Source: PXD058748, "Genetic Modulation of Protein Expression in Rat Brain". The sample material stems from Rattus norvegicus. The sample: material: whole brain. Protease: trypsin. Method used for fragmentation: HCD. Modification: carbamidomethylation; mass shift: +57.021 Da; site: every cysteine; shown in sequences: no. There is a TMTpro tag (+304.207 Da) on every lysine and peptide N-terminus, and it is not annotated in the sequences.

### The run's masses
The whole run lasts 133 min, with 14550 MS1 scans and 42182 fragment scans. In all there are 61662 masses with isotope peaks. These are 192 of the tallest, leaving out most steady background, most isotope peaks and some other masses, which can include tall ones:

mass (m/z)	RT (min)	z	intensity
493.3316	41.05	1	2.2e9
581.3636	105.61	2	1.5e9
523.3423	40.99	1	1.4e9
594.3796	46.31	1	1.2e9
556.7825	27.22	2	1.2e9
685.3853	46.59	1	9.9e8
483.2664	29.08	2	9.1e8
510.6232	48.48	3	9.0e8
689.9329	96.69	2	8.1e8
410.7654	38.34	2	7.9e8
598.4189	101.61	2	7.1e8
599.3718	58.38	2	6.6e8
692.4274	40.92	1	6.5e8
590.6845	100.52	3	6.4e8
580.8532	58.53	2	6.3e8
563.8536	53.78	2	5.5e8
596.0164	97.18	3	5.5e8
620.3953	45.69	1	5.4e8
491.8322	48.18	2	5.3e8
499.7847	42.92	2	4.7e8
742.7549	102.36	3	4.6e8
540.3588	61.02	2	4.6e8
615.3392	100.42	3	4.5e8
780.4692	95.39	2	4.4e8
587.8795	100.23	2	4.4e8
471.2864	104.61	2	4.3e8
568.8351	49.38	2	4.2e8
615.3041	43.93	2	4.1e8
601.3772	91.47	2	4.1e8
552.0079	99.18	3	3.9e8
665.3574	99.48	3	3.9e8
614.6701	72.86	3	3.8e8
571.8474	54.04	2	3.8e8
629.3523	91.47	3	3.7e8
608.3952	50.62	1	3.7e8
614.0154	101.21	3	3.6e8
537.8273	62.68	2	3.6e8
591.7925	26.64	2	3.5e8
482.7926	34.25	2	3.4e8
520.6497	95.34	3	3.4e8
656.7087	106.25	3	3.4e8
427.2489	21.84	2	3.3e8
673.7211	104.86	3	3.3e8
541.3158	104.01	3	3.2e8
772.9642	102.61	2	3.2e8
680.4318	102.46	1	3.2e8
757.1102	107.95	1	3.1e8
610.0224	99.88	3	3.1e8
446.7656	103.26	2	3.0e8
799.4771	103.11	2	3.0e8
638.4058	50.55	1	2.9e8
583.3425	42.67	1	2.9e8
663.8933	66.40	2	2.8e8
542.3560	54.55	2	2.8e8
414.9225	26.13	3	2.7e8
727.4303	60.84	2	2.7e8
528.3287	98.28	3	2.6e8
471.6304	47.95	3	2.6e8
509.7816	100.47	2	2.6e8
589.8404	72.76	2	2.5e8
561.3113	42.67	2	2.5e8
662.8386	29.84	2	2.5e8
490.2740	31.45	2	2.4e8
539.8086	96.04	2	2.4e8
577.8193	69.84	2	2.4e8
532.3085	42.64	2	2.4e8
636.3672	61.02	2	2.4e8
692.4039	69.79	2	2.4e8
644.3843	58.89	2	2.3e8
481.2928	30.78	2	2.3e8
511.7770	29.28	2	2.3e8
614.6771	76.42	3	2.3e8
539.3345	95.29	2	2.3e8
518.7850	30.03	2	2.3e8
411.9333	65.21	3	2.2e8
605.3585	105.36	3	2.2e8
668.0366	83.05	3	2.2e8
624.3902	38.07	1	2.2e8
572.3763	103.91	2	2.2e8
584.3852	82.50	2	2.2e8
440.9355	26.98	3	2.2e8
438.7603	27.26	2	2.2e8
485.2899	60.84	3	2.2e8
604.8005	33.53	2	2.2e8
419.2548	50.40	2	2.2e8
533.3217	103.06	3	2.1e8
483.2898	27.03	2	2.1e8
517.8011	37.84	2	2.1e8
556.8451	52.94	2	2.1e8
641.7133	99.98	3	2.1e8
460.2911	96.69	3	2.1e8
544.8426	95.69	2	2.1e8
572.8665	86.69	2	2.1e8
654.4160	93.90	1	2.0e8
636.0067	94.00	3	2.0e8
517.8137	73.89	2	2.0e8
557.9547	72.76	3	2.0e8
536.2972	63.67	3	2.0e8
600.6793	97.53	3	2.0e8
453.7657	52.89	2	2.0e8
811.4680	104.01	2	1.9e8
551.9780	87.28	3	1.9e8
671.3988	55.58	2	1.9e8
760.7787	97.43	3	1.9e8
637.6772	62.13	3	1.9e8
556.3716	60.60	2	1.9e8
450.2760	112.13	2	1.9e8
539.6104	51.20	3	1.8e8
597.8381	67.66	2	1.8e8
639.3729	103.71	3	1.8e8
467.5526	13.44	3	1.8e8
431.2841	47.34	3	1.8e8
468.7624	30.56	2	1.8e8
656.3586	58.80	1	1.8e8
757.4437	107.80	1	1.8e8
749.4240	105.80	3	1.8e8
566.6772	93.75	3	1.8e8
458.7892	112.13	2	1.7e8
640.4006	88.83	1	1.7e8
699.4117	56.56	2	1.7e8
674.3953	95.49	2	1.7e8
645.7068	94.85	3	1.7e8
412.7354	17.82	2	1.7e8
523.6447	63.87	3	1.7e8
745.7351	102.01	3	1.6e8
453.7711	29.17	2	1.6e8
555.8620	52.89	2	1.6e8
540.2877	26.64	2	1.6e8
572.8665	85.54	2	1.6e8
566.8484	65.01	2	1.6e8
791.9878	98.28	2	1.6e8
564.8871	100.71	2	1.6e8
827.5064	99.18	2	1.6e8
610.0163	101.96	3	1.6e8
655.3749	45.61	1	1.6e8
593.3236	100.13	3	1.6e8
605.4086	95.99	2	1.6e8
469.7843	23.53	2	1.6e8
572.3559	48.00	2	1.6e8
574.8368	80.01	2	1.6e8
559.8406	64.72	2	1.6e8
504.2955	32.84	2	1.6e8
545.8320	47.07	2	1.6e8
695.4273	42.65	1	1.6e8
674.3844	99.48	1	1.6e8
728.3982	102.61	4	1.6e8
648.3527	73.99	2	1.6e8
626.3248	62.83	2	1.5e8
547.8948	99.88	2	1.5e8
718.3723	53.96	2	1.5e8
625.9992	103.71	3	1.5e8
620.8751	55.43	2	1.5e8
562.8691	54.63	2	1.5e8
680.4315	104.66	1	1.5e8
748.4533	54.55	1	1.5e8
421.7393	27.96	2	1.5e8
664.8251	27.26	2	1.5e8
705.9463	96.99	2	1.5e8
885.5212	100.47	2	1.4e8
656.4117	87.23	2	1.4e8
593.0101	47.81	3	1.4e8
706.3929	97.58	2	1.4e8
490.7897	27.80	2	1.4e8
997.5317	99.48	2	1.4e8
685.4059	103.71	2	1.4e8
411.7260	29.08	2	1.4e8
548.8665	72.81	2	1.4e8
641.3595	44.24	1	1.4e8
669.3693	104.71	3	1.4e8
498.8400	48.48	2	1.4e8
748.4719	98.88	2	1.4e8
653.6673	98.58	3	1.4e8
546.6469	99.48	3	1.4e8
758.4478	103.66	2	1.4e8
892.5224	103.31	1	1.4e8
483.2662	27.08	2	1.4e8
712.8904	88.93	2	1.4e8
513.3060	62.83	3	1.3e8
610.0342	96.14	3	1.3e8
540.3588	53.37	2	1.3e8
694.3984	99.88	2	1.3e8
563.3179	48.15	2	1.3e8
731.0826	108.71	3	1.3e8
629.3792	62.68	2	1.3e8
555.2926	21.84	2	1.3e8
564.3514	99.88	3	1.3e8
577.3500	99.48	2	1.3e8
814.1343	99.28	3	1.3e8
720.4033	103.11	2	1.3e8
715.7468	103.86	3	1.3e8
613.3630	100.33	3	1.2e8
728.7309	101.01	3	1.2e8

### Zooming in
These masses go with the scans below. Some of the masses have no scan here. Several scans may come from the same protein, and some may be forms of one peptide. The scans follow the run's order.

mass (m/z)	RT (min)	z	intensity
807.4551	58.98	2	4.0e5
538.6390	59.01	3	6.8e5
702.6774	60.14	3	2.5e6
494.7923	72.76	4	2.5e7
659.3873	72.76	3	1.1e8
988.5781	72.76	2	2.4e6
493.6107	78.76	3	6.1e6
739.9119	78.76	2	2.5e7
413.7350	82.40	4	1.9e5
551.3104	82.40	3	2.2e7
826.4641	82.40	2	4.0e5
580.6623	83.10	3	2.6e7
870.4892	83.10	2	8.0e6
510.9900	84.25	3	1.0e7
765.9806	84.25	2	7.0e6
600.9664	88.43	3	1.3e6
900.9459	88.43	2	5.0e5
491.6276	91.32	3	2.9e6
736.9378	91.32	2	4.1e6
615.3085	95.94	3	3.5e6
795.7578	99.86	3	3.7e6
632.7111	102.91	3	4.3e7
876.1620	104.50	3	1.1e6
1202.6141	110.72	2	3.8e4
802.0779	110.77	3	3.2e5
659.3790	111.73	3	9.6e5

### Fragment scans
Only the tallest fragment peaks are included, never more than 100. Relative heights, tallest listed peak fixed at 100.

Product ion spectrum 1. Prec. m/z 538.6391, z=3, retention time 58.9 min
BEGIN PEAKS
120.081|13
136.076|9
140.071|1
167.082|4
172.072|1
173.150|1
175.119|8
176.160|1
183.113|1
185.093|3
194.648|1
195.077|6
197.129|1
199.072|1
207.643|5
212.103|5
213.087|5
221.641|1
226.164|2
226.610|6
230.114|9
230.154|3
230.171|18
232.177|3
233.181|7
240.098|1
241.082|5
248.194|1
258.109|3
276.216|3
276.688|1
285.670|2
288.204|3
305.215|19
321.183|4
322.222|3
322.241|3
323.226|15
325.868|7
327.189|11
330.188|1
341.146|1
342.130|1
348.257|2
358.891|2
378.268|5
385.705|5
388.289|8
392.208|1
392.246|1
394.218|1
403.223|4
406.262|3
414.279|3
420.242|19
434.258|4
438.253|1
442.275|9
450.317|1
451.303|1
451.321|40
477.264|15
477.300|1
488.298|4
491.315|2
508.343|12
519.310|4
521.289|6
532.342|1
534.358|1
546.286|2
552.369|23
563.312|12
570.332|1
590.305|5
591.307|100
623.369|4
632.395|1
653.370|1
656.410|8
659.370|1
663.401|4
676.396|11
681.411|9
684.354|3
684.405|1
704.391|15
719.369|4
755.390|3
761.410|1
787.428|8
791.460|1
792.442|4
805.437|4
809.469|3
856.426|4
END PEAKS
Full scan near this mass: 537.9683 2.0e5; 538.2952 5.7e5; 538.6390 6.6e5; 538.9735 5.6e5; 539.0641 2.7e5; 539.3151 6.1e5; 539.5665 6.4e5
Fragment matches:
172.072  int. GN
212.103  int. TQ-H2O
226.164  y1^2+
230.114  int. TQ
240.098  int. QE-H2O
258.109  int. QE
276.688  y2^2+
305.215  intact tag
392.246  a1
420.242  b1
451.321  y1
477.264  b2
534.358  y2-H2O
552.369  y2
563.312  a3
591.307  b3
663.401  y3-H2O
676.396  a4
681.411  y3
704.391  b4
787.428  b5-H2O
791.460  y4-H2O
792.442  y4-NH3
805.437  b5
809.469  y4
Candidate peptides:
* DGNITQETK	99%
Source protein: Nipped-B protein (Nipbl, A0A0G2K0J4)

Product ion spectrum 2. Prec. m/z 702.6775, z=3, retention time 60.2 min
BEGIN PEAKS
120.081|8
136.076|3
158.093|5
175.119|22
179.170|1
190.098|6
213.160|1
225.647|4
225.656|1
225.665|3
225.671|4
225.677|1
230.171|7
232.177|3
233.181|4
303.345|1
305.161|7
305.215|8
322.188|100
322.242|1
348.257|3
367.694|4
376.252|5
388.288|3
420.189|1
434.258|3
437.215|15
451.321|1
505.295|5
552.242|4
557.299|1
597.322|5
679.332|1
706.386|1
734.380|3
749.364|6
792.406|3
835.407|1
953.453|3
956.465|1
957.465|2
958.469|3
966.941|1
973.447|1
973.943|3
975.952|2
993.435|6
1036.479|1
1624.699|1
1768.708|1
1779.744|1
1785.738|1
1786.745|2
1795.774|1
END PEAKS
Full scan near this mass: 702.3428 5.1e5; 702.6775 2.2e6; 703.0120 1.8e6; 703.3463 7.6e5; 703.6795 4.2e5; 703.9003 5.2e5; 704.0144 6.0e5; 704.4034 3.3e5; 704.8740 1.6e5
Fragment matches:
120.081  immonium F
158.093  y1-NH3
175.119  y1
305.161  y2-NH3
305.215  intact tag
322.188  y2
348.257  a1
376.252  b1
420.189  y3-NH3
437.215  y3
505.295  b2
552.242  y4
557.299  y6^2+
679.332  y8^2+
749.364  b4
792.406  int. DEDK
835.407  b9^2+
993.435  b6
Candidate peptides:
* AEEDEDKEDDFR	99%
Source protein: Palmitoyltransferase ZDHHC5 (Zdhhc5, Q2THW7)

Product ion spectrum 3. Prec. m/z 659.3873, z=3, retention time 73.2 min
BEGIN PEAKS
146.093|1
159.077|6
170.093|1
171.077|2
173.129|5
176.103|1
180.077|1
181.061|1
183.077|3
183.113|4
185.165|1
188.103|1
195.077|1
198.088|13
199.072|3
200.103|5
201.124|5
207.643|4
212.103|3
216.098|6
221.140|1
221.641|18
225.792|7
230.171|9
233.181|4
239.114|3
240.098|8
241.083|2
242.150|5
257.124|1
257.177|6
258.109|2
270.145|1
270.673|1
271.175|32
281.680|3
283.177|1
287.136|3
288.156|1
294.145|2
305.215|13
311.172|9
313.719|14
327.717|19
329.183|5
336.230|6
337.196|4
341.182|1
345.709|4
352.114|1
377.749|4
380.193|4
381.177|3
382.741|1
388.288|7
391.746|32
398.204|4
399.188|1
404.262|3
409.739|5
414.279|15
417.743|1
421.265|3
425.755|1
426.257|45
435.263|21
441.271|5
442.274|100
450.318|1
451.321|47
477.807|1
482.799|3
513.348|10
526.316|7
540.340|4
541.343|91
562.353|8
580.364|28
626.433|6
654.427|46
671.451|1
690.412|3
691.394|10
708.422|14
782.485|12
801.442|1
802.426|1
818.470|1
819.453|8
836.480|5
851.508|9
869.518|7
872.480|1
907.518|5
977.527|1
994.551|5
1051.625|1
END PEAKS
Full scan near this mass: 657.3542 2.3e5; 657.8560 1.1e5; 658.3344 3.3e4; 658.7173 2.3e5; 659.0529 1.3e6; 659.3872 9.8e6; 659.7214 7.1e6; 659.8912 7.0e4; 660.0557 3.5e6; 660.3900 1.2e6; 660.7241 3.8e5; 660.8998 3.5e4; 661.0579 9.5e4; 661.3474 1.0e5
Fragment matches:
159.077  int. SA
173.129  int. SI-CO
183.113  int. SI-H2O
188.103  int. QS-CO
198.088  int. QS-H2O
200.103  int. AQ
201.124  int. SI
216.098  int. QS
221.641  b1^2+
240.098  int. QE-H2O
242.150  int. IQ
257.124  int. QQ
258.109  int. QE
270.145  int. SIS-H2O
271.175  b2^2+
281.680  y2-H2O^2+
287.136  int. SAQ
288.156  int. SIS
305.215  intact tag
311.172  int. IQS-H2O
327.717  b3^2+
329.183  int. IQS
345.709  y3-H2O^2+
382.741  b4-H2O^2+
391.746  b4^2+
409.739  y4-H2O^2+
414.279  a1
426.257  b5-H2O^2+
435.263  b5^2+
442.274  b1
451.321  y1
482.799  b6-H2O^2+
513.348  a2
526.316  b7-H2O^2+
541.343  b2
562.353  y2-H2O
580.364  y2
626.433  a3
654.427  b3
690.412  y3-H2O
691.394  y3-NH3
708.422  y3
782.485  b4
818.470  y4-H2O
819.453  y4-NH3
836.480  y4
851.508  b5-H2O
869.518  b5
907.518  y5
977.527  y6-NH3
994.551  y6
1051.625  b7-H2O
Candidate peptides:
* HVIQSISAQQEK	99%
Source protein: ATP synthase peripheral stalk subunit b, mitochondrial (Atp5pb, P19511)

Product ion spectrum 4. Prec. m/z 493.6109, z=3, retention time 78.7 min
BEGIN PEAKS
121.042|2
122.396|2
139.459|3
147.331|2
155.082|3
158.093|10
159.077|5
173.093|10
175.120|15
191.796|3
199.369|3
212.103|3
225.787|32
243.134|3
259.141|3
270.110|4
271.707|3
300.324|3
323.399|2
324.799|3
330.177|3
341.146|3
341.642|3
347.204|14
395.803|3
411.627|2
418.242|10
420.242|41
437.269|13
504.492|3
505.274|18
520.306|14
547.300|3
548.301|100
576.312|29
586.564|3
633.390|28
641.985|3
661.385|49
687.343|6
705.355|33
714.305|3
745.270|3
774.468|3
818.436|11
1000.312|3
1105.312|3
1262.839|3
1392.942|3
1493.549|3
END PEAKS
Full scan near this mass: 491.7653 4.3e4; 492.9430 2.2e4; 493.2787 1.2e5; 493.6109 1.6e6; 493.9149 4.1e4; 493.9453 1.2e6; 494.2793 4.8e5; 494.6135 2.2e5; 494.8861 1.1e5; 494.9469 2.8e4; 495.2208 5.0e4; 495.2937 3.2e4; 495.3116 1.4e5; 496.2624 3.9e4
Fragment matches:
155.082  int. AT-H2O
158.093  y1-NH3
159.077  int. AS
173.093  int. AT
175.120  y1
243.134  int. LE
259.141  y2-NH3
330.177  y3-NH3
347.204  y3
418.242  y4
420.242  b1
505.274  y5
520.306  a2
548.301  b2
576.312  y6
633.390  a3
661.385  b3
687.343  y7-H2O
705.355  y7
774.468  b4
818.436  y8
Candidate peptides:
* DQLLEASAATR	99%
Source protein: Inositol 1,4,5-trisphosphate-gated calcium channel ITPR1 (Itpr1, P29994)

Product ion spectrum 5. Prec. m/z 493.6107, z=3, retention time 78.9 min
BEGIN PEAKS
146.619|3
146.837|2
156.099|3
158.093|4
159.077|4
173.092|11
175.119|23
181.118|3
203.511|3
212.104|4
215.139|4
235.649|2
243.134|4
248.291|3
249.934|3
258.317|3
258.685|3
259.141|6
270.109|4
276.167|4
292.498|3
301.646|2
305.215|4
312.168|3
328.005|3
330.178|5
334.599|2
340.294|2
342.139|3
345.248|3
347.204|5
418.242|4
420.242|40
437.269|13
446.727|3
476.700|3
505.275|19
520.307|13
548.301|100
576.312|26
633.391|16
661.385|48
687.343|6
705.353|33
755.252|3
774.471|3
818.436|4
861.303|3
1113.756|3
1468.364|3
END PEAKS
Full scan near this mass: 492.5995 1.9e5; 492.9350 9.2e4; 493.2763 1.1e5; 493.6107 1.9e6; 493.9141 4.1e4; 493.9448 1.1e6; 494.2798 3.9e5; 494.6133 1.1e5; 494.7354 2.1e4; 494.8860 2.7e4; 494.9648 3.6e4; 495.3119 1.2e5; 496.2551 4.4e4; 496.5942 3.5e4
The same precursor as scan 4 and at about the same time. Recurring here: that scan's b4, y1, y3, y4, y5, y6, y7 and y8.
Fragment matches:
158.093  y1-NH3
159.077  int. AS
173.092  int. AT
175.119  y1
215.139  int. LE-CO
243.134  int. LE
259.141  y2-NH3
276.167  y2
305.215  intact tag
330.178  y3-NH3
347.204  y3
418.242  y4
420.242  b1
505.275  y5
520.307  a2
548.301  b2
576.312  y6
633.391  a3
661.385  b3
687.343  y7-H2O
705.353  y7
774.471  b4
818.436  y8
Candidate peptides:
* DQLLEASAATR	99%
Source protein: Inositol 1,4,5-trisphosphate-gated calcium channel ITPR1 (Itpr1, P29994)

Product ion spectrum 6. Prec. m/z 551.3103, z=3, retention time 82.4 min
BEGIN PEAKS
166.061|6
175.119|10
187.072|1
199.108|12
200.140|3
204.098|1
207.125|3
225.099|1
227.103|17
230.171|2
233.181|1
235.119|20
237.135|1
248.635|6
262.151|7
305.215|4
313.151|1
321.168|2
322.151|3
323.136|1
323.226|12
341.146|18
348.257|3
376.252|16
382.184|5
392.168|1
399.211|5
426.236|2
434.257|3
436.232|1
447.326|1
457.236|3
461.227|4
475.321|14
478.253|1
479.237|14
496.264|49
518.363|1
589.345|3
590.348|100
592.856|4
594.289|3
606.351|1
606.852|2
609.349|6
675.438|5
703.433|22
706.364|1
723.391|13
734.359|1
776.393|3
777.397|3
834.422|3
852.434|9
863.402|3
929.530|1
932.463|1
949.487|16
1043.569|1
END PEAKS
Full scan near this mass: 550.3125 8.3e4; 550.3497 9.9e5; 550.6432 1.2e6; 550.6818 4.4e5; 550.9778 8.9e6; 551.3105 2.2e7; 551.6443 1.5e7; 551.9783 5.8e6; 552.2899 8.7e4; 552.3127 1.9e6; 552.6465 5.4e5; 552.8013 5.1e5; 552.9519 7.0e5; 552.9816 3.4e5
Fragment matches:
175.119  y1
199.108  int. PE-CO
207.125  int. PH-CO
225.099  int. HS
227.103  int. PE
235.119  int. PH
248.635  y4^2+
262.151  y2
305.215  intact tag
322.151  int. PHS
323.136  int. PEN-H2O
341.146  int. PEN
348.257  a1
376.252  b1
382.184  y3-NH3
399.211  y3
447.326  a2
475.321  b2
478.253  y4-H2O
479.237  y4-NH3
496.264  y4
590.348  b3
609.349  y5
675.438  a4
703.433  b4
706.364  y6-NH3
723.391  y6
834.422  y7-H2O
852.434  y7
929.530  b6
932.463  y8-NH3
949.487  y8
1043.569  b7
Candidate peptides:
* AVDIPENIPHSR	99%
Source protein: sn-1-specific diacylglycerol lipase ABHD11 (Abhd11, A0A8I6AS56)

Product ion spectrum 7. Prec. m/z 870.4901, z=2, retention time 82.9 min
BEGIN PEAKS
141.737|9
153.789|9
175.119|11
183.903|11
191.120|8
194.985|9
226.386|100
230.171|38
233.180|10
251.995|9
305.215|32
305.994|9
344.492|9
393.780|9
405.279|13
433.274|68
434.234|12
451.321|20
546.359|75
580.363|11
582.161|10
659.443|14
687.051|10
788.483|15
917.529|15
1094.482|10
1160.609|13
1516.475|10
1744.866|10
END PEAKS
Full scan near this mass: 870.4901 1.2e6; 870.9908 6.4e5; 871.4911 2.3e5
Fragment matches:
305.215  intact tag
405.279  a1
433.274  b1
451.321  y1
546.359  b2
580.363  y2
659.443  b3
788.483  b4
917.529  b5
1160.609  b7
Candidate peptides:
* QLLEENEEK	99%
Source protein: Inositol 1,4,5-trisphosphate-gated calcium channel ITPR1 (Itpr1, P29994)

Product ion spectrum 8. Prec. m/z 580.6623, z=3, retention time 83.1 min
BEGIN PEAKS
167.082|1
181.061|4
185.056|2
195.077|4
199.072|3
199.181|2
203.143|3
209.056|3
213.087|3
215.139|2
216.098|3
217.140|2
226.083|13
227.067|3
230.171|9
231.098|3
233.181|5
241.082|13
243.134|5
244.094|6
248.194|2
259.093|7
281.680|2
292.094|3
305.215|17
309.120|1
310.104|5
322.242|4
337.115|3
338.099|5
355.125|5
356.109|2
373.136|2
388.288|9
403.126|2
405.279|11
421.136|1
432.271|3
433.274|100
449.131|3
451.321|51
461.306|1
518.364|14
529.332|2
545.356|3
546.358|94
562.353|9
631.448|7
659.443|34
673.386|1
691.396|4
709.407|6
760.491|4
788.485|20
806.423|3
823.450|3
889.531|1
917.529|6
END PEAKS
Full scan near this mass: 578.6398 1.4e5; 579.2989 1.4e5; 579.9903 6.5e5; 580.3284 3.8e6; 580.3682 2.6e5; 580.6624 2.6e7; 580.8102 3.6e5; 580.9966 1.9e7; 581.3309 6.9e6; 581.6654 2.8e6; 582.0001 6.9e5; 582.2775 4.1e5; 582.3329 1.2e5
Same neutral mass as scan 7, at another charge and at about the same time. Shared peaks include scan 7's b1, b2, b3, b4, b5 and y1.
Fragment matches:
215.139  int. LE-CO
216.098  int. EN-CO
226.083  int. EN-H2O
231.098  int. EE-CO
241.082  int. EE-H2O
243.134  int. LE
244.094  int. EN
259.093  int. EE
281.680  y2-H2O^2+
305.215  intact tag
355.125  int. EEN-H2O
373.136  int. EEN
405.279  a1
433.274  b1
451.321  y1
518.364  a2
529.332  b2-NH3
546.358  b2
562.353  y2-H2O
631.448  a3
659.443  b3
691.396  y3-H2O
709.407  y3
760.491  a4
788.485  b4
806.423  y4-NH3
823.450  y4
889.531  a5
917.529  b5
Candidate peptides:
* QLLEENEEK	99%
Source protein: Inositol 1,4,5-trisphosphate-gated calcium channel ITPR1 (Itpr1, P29994)

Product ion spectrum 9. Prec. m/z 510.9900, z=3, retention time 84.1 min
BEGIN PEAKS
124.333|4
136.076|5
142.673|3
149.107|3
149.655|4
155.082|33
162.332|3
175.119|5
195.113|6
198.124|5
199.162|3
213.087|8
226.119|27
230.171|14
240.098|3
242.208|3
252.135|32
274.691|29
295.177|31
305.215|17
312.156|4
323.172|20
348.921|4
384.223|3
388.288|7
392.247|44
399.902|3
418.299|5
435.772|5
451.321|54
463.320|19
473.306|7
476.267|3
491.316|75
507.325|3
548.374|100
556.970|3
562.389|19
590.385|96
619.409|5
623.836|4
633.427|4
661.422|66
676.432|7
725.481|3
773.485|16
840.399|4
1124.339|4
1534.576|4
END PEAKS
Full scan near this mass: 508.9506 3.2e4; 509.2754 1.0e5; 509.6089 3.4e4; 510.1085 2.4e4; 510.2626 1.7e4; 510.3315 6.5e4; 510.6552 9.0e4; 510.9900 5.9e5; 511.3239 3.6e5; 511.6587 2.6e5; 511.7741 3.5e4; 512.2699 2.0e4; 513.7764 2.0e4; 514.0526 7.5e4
Fragment matches:
155.082  int. PG
195.113  int. PP
226.119  int. PGA
252.135  int. PPG
274.691  y2^2+
305.215  intact tag
323.172  int. APPG
392.247  b1
435.772  y6^2+
451.321  y1
463.320  a2
473.306  b2-H2O
491.316  b2
548.374  y2
562.389  a3
590.385  b3
619.409  y3
633.427  a4
661.422  b4
676.432  y4
773.485  y5
Candidate peptides:
* SVVAPPGAPK	99%
Source protein: G1 to S phase transition 1 (Gspt1, M0RC00)

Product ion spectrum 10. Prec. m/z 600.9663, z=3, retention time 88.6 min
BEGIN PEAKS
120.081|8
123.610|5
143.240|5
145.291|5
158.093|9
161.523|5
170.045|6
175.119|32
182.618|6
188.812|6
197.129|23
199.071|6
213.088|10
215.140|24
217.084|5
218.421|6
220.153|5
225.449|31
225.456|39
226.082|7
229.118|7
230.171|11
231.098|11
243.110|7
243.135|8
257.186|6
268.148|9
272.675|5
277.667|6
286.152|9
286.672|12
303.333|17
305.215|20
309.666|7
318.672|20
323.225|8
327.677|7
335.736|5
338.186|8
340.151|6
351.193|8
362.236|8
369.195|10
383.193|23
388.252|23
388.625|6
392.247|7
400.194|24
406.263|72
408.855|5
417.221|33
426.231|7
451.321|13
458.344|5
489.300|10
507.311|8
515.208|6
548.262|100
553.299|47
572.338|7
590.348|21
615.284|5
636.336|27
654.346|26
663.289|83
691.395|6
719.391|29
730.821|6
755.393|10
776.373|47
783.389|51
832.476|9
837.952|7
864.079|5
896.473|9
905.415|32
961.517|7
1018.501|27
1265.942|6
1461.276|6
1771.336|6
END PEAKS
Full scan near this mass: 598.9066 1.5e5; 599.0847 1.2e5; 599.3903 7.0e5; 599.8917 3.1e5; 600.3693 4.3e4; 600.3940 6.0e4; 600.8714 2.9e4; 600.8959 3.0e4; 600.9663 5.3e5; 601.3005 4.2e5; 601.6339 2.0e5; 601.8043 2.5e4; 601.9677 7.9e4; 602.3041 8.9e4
Fragment matches:
158.093  y1-NH3
175.119  y1
213.088  int. TE-H2O
215.140  int. EL-CO
229.118  int. ID
231.098  int. TE
243.110  int. NQ
243.135  int. EL
286.152  y2-NH3
305.215  intact tag
400.194  y3-NH3
406.263  b1
417.221  y3
489.300  b2-CH4SO
548.262  y4
553.299  b2
590.348  b3-CH4SO
636.336  b3-H2O
654.346  b3
663.289  y5
719.391  b4-CH4SO
755.393  a4
776.373  y6
783.389  b4
832.476  b5-CH4SO
896.473  b5
905.415  y7
961.517  b6-CH4SO
1018.501  y8
Candidate peptides:
* TM[+15.9949]TELEIDMNQR	99%
Source protein: Ubiquitin carboxyl-terminal hydrolase (Usp5, A6ILL7)

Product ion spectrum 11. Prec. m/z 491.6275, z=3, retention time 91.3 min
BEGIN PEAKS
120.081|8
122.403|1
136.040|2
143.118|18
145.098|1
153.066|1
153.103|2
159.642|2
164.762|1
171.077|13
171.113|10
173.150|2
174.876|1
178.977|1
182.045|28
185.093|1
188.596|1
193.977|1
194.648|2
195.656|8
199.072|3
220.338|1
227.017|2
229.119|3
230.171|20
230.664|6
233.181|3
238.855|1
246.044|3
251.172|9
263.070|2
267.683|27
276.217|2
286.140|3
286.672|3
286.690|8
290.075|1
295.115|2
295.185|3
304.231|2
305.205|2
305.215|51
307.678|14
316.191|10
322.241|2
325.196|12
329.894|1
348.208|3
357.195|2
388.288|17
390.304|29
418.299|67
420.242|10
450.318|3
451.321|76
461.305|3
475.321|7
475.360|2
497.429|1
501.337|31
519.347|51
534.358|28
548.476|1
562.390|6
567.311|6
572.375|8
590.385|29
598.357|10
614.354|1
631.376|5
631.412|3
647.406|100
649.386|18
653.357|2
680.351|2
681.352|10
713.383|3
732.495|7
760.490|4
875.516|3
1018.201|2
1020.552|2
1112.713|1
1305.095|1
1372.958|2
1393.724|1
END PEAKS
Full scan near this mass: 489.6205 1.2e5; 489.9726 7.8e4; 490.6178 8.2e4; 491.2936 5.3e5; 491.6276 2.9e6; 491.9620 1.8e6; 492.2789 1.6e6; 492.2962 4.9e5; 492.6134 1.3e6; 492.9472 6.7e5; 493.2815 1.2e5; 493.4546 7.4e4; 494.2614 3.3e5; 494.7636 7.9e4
Fragment matches:
143.118  int. GL-CO
171.113  int. GL
229.119  int. LD
263.070  int. DM[+15.9949]
286.140  int. GLD
305.215  intact tag
325.196  y3-CH4SO^2+
357.195  y3^2+
390.304  a1
418.299  b1
451.321  y1
501.337  b2-H2O
519.347  b2
534.358  y2-CH4SO
562.390  a3
572.375  b3-H2O
590.385  b3
598.357  y2
647.406  b4
649.386  y3-CH4SO
713.383  y3
732.495  a5
760.490  b5
875.516  b6
Candidate peptides:
* ITAGLDM[+15.9949]K	99%
Source protein: T-complex protein 1 subunit beta (Cct2, Q5XIM9)

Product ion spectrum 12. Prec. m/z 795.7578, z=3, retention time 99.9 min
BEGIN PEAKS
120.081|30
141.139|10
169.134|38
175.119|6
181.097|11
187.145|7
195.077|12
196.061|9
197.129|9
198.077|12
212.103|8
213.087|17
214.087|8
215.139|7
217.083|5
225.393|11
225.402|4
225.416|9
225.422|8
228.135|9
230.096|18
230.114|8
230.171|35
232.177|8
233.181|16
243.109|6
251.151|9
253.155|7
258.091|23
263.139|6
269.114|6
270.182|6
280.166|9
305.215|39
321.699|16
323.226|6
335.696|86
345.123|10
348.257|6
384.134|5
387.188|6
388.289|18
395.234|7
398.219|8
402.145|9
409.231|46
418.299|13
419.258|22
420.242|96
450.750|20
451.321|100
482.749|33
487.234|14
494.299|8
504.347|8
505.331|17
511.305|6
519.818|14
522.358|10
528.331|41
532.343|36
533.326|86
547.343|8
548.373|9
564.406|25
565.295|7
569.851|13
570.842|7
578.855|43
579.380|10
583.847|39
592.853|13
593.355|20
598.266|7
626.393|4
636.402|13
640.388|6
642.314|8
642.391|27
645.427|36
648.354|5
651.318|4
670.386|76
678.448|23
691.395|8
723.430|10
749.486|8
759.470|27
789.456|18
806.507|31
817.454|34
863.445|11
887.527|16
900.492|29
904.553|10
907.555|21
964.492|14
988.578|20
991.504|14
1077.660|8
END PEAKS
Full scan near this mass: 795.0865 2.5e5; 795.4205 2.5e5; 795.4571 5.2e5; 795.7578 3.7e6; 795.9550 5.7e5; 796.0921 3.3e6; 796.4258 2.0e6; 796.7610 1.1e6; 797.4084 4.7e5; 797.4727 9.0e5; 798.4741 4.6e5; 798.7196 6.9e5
Fragment matches:
120.081  immonium F
187.145  int. LT-CO
197.129  int. LT-H2O
212.103  int. TGA-H2O
215.139  int. LT
228.135  int. NL
230.096  int. PC-CO
230.114  int. TGA
243.109  int. GAN
251.151  int. IH
258.091  int. PC
305.215  intact tag
335.696  b3^2+
345.123  int. PCS
398.219  int. IHF
402.145  int. PCSG
409.231  b4^2+
420.242  b1
451.321  y1
482.749  b5^2+
505.331  a2
533.326  b2
564.406  y2
642.391  a3
670.386  b3
678.448  y3
749.486  y4
789.456  a4
806.507  y5
817.454  b4
900.492  b5-CH4SO
907.555  y6
964.492  b5
1077.660  y8
Candidate peptides:
* DIHFM[+15.9949]PCSGLTGANLK	85%
* DIHFM[+15.9949]PCSGLTGANIK	10%
Leucine and isoleucine cannot be told apart here.
Source protein: G1 to S phase transition 1 (Gspt1, M0RC00)

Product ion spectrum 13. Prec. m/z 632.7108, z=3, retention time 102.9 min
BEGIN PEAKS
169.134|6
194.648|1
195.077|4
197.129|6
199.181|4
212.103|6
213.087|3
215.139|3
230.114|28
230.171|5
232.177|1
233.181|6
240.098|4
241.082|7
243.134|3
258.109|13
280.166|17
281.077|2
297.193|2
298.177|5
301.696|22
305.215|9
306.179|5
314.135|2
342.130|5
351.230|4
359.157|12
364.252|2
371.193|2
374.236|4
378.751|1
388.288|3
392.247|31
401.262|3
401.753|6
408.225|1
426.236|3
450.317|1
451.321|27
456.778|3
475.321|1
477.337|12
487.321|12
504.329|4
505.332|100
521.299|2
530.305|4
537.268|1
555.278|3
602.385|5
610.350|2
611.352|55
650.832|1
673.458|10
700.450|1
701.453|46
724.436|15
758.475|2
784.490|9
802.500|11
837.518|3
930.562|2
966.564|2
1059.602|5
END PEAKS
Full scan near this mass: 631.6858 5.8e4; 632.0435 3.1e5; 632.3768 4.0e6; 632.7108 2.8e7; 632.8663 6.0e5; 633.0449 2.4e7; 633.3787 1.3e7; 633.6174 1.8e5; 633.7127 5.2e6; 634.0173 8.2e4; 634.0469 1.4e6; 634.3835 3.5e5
Fragment matches:
169.134  int. PV-CO
197.129  int. PV
212.103  int. TQ-H2O
215.139  int. EL-CO
230.114  int. TQ
240.098  int. QE-H2O
243.134  int. EL
258.109  int. QE
280.166  int. PVT-H2O
298.177  int. PVT
305.215  intact tag
306.179  y2^2+
359.157  int. TQE
364.252  a1
371.193  int. QEL
392.247  b1
426.236  int. PVTQ
451.321  y1
477.337  a2
487.321  b2-H2O
505.332  b2
555.278  int. PVTQE
602.385  b3
611.352  y2
673.458  a4
701.453  b4
724.436  y3
784.490  b5-H2O
802.500  b5
837.518  y4
930.562  b6
966.564  y5
1059.602  b7
Candidate peptides:
* SIPVTQELICK	99%
Source protein: Inositol 1,4,5-trisphosphate-gated calcium channel ITPR1 (Itpr1, P29994)

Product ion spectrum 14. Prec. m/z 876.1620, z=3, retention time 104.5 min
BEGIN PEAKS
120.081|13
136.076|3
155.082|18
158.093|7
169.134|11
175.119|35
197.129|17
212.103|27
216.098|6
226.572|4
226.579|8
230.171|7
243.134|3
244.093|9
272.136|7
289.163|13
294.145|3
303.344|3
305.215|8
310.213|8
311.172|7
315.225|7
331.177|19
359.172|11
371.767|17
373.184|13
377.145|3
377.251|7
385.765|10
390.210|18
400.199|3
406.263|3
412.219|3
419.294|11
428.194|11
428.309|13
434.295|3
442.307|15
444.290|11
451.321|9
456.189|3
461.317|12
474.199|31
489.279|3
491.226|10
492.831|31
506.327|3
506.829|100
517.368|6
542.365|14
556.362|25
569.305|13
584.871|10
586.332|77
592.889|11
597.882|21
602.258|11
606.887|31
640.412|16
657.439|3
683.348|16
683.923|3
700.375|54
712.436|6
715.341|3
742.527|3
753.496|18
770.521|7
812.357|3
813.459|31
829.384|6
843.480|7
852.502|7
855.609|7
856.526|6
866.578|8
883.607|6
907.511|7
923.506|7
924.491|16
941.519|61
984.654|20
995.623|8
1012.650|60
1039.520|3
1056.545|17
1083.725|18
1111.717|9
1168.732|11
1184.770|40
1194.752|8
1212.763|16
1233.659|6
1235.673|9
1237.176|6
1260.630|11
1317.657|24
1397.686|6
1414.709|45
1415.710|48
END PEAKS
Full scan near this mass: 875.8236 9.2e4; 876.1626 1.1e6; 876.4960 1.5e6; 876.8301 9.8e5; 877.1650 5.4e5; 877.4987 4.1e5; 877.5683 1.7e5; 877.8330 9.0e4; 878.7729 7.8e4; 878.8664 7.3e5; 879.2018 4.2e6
Fragment matches:
120.081  immonium F
155.082  int. PG
158.093  y1-NH3
169.134  int. PV-CO
175.119  y1
197.129  int. PV
212.103  int. NP
216.098  int. TN
243.134  int. LE
244.093  int. DQ
272.136  y2-NH3
289.163  y2
305.215  intact tag
310.213  int. PVI
311.172  int. NPV
359.172  int. PGGF
373.184  y3-NH3
377.145  int. GGFD
377.251  b4-NH3^2+
385.765  b4^2+
390.210  y3
412.219  int. NPVT
442.307  b5^2+
461.317  b1
474.199  int. PGGFD
489.279  y4
506.829  b6^2+
556.362  b7^2+
569.305  y5-NH3
586.332  y5
597.882  b8-H2O^2+
602.258  int. PGGFDQ
606.887  b8^2+
640.412  b3-NH3
657.439  b3
683.348  y6-NH3
683.923  b10^2+
700.375  y6
712.436  b11^2+
742.527  a4
753.496  b4-NH3
770.521  b4
813.459  y7
843.480  b13^2+
855.609  a5
866.578  b5-NH3
883.607  b5
907.511  b14^2+
923.506  y8-H2O
924.491  y8-NH3
941.519  y8
984.654  a6
995.623  b6-NH3
1012.650  b6
1039.520  y9-NH3
1056.545  y9
1083.725  a7
1111.717  b7
1184.770  a8
1194.752  b8-H2O
1212.763  b8
1260.630  y11
1317.657  y12
1397.686  y13-NH3
1414.709  y13
1415.710  y13 13C
Candidate peptides:
* RPVILEVTPGGFDQINPVTNR	99%
Source protein: DnaJ heat shock protein family (Hsp40) member C13 (Dnajc13, A0A8I6AFJ7)

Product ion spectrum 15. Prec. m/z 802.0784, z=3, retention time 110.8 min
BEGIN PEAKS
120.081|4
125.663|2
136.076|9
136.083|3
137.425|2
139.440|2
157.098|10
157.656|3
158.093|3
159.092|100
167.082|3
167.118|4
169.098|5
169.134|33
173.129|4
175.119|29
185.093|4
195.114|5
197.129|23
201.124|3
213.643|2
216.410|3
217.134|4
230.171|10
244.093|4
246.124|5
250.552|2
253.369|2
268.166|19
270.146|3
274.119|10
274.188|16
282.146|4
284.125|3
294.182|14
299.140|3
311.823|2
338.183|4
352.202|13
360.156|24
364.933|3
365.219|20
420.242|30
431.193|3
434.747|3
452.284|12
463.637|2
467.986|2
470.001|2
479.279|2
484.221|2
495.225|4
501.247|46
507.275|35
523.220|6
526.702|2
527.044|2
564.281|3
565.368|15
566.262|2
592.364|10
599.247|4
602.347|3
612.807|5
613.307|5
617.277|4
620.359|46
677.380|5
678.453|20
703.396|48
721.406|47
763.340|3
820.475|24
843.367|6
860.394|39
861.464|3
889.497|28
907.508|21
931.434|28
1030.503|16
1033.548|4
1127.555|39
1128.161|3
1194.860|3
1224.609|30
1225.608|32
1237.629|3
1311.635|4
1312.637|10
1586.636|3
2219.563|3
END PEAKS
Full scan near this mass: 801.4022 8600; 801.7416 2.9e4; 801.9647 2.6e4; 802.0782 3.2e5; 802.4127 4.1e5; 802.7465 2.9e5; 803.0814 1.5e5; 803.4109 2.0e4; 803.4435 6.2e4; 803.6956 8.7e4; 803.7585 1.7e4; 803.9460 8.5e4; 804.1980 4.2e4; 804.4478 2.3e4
Fragment matches:
120.081  immonium F
136.076  immonium Y
157.098  int. SP-CO
158.093  y1-NH3
159.092  immonium W
167.082  int. SP-H2O
167.118  int. PP-CO
169.098  int. AP
169.134  int. PV-CO
173.129  int. SL-CO
175.119  y1
185.093  int. SP
195.114  int. PP
197.129  int. PV
201.124  int. SL
246.124  int. SW-CO
268.166  int. PVA
274.119  int. SW
282.146  int. SPP
294.182  int. PPV
338.183  y2
360.156  int. PFD
365.219  int. PPVA
420.242  b1
431.193  int. APFD
479.279  a2
484.221  y3-NH3
501.247  y3
507.275  b2
523.220  int. PFDY
564.281  y9^2+
592.364  a3
599.247  y4-NH3
602.347  b3-H2O
612.807  y10^2+
613.307  y10^2+ 13C
620.359  b3
703.396  b4-H2O
721.406  b4
763.340  y5
820.475  b5
843.367  y6-NH3
860.394  y6
889.497  b6-H2O
907.508  b6
931.434  y7
1030.503  y8
1127.555  y9
1224.609  y10
1225.608  y10 13C
1311.635  y11
Candidate peptides:
* DSLTVSWSPPVAPFDYYR	99%
Source protein: a variant or close relative of Tenascin-R (Tnr, Q05546)

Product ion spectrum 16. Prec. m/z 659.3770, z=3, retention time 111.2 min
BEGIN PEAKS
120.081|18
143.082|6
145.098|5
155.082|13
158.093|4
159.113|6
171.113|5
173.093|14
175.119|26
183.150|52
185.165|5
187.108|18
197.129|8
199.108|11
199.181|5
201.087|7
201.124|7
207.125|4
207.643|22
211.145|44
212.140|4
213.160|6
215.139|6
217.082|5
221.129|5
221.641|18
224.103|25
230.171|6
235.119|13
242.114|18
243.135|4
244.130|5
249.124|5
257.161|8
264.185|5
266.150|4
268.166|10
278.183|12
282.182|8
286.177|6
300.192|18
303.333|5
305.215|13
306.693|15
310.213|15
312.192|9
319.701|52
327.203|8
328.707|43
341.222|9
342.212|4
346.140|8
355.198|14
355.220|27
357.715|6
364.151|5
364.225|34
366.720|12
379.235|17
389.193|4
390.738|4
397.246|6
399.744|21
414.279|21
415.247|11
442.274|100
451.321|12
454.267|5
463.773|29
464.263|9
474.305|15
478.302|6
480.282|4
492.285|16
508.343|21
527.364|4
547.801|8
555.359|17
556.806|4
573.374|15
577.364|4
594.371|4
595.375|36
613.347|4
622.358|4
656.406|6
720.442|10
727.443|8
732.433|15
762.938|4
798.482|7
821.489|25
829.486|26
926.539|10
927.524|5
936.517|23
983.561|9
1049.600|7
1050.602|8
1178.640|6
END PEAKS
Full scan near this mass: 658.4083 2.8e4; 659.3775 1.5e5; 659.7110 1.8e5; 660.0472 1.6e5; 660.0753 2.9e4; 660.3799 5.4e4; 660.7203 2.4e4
Fragment matches:
120.081  immonium F
143.082  int. AA
145.098  int. TA-CO
155.082  int. TA-H2O
158.093  y1-NH3
159.113  int. VS-CO
173.093  int. TA
175.119  y1
185.165  int. LV-CO
187.108  int. VS
197.129  int. IT-H2O
201.087  int. AE
201.124  int. SL
213.160  int. LV
215.139  int. IT
217.082  int. DT
221.129  int. TF-CO
221.641  b1^2+
243.135  int. EI
244.130  int. TAA
249.124  int. TF
257.161  y2-NH3
268.166  int. ITA-H2O
278.183  b2^2+
282.182  int. VSL-H2O
286.177  int. ITA
300.192  int. VSL
305.215  intact tag
319.701  b3-H2O^2+
328.707  b3^2+
346.140  int. DTF-H2O
355.220  b4-H2O^2+
364.151  int. DTF
364.225  b4^2+
390.738  b5-H2O^2+
399.744  b5^2+
414.279  a1
442.274  b1
464.263  b6^2+
474.305  y4
527.364  a2
555.359  b2
573.374  y5
656.406  b3
720.442  y6
727.443  b4
798.482  b5
821.489  y7
927.524  b6
936.517  y8
1049.600  y9
1050.602  y9 13C
1178.640  y10
Candidate peptides:
* HITAAEIDTFVSLVR	99%
Source protein: Inositol 1,4,5-trisphosphate-gated calcium channel ITPR1 (Itpr1, P29994)

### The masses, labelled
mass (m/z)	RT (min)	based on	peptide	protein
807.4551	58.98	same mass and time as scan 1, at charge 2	DGNITQETK	Nipbl
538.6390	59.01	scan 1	DGNITQETK	Nipbl
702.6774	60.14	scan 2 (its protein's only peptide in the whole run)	AEEDEDKEDDFR	Zdhhc5 (rests on one peptide)
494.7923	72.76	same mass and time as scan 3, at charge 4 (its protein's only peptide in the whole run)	HVIQSISAQQEK	Atp5pb (rests on one peptide)
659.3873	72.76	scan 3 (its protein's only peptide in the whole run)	HVIQSISAQQEK	Atp5pb (rests on one peptide)
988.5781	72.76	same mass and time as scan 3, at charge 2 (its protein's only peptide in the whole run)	HVIQSISAQQEK	Atp5pb (rests on one peptide)
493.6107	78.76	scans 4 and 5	DQLLEASAATR	Itpr1
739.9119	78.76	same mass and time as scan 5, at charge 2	DQLLEASAATR	Itpr1
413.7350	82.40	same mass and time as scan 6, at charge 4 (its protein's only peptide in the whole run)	AVDIPENIPHSR	Abhd11 (rests on one peptide)
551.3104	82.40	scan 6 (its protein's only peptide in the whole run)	AVDIPENIPHSR	Abhd11 (rests on one peptide)
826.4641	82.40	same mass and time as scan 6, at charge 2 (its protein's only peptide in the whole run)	AVDIPENIPHSR	Abhd11 (rests on one peptide)
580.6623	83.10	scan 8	QLLEENEEK	Itpr1
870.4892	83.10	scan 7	QLLEENEEK	Itpr1
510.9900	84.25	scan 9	SVVAPPGAPK	Gspt1
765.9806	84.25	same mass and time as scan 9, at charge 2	SVVAPPGAPK	Gspt1
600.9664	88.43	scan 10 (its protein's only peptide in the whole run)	TM[+15.9949]TELEIDMNQR	Usp5 (rests on one peptide)
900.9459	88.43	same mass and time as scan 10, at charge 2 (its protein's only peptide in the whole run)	TM[+15.9949]TELEIDMNQR	Usp5 (rests on one peptide)
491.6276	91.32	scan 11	ITAGLDM[+15.9949]K	Cct2
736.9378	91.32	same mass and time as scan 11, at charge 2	ITAGLDM[+15.9949]K	Cct2
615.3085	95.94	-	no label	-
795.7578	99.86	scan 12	DIHFM[+15.9949]PCSGLTGANLK	Gspt1
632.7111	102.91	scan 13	SIPVTQELICK	Itpr1
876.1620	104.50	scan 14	RPVILEVTPGGFDQINPVTNR	Dnajc13
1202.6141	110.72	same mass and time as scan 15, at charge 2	DSLTVSWSPPVAPFDYYR	a variant or close relative of Tnr
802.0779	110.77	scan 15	DSLTVSWSPPVAPFDYYR	a variant or close relative of Tnr
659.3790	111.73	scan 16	HITAAEIDTFVSLVR	Itpr1

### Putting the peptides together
- Scans 4, 5, 7, 8, 13 and 16: 4 peptides of Inositol 1,4,5-trisphosphate-gated calcium channel ITPR1 (Itpr1, P29994). These scans cover residues 609-623, 644-654, 1662-1670 and 1914-1924 of its 2750 residues.
- Scans 9 and 12: 2 peptides of G1 to S phase transition 1 (Gspt1, M0RC00). These scans cover residues 199-208 and 392-407 of its 636 residues.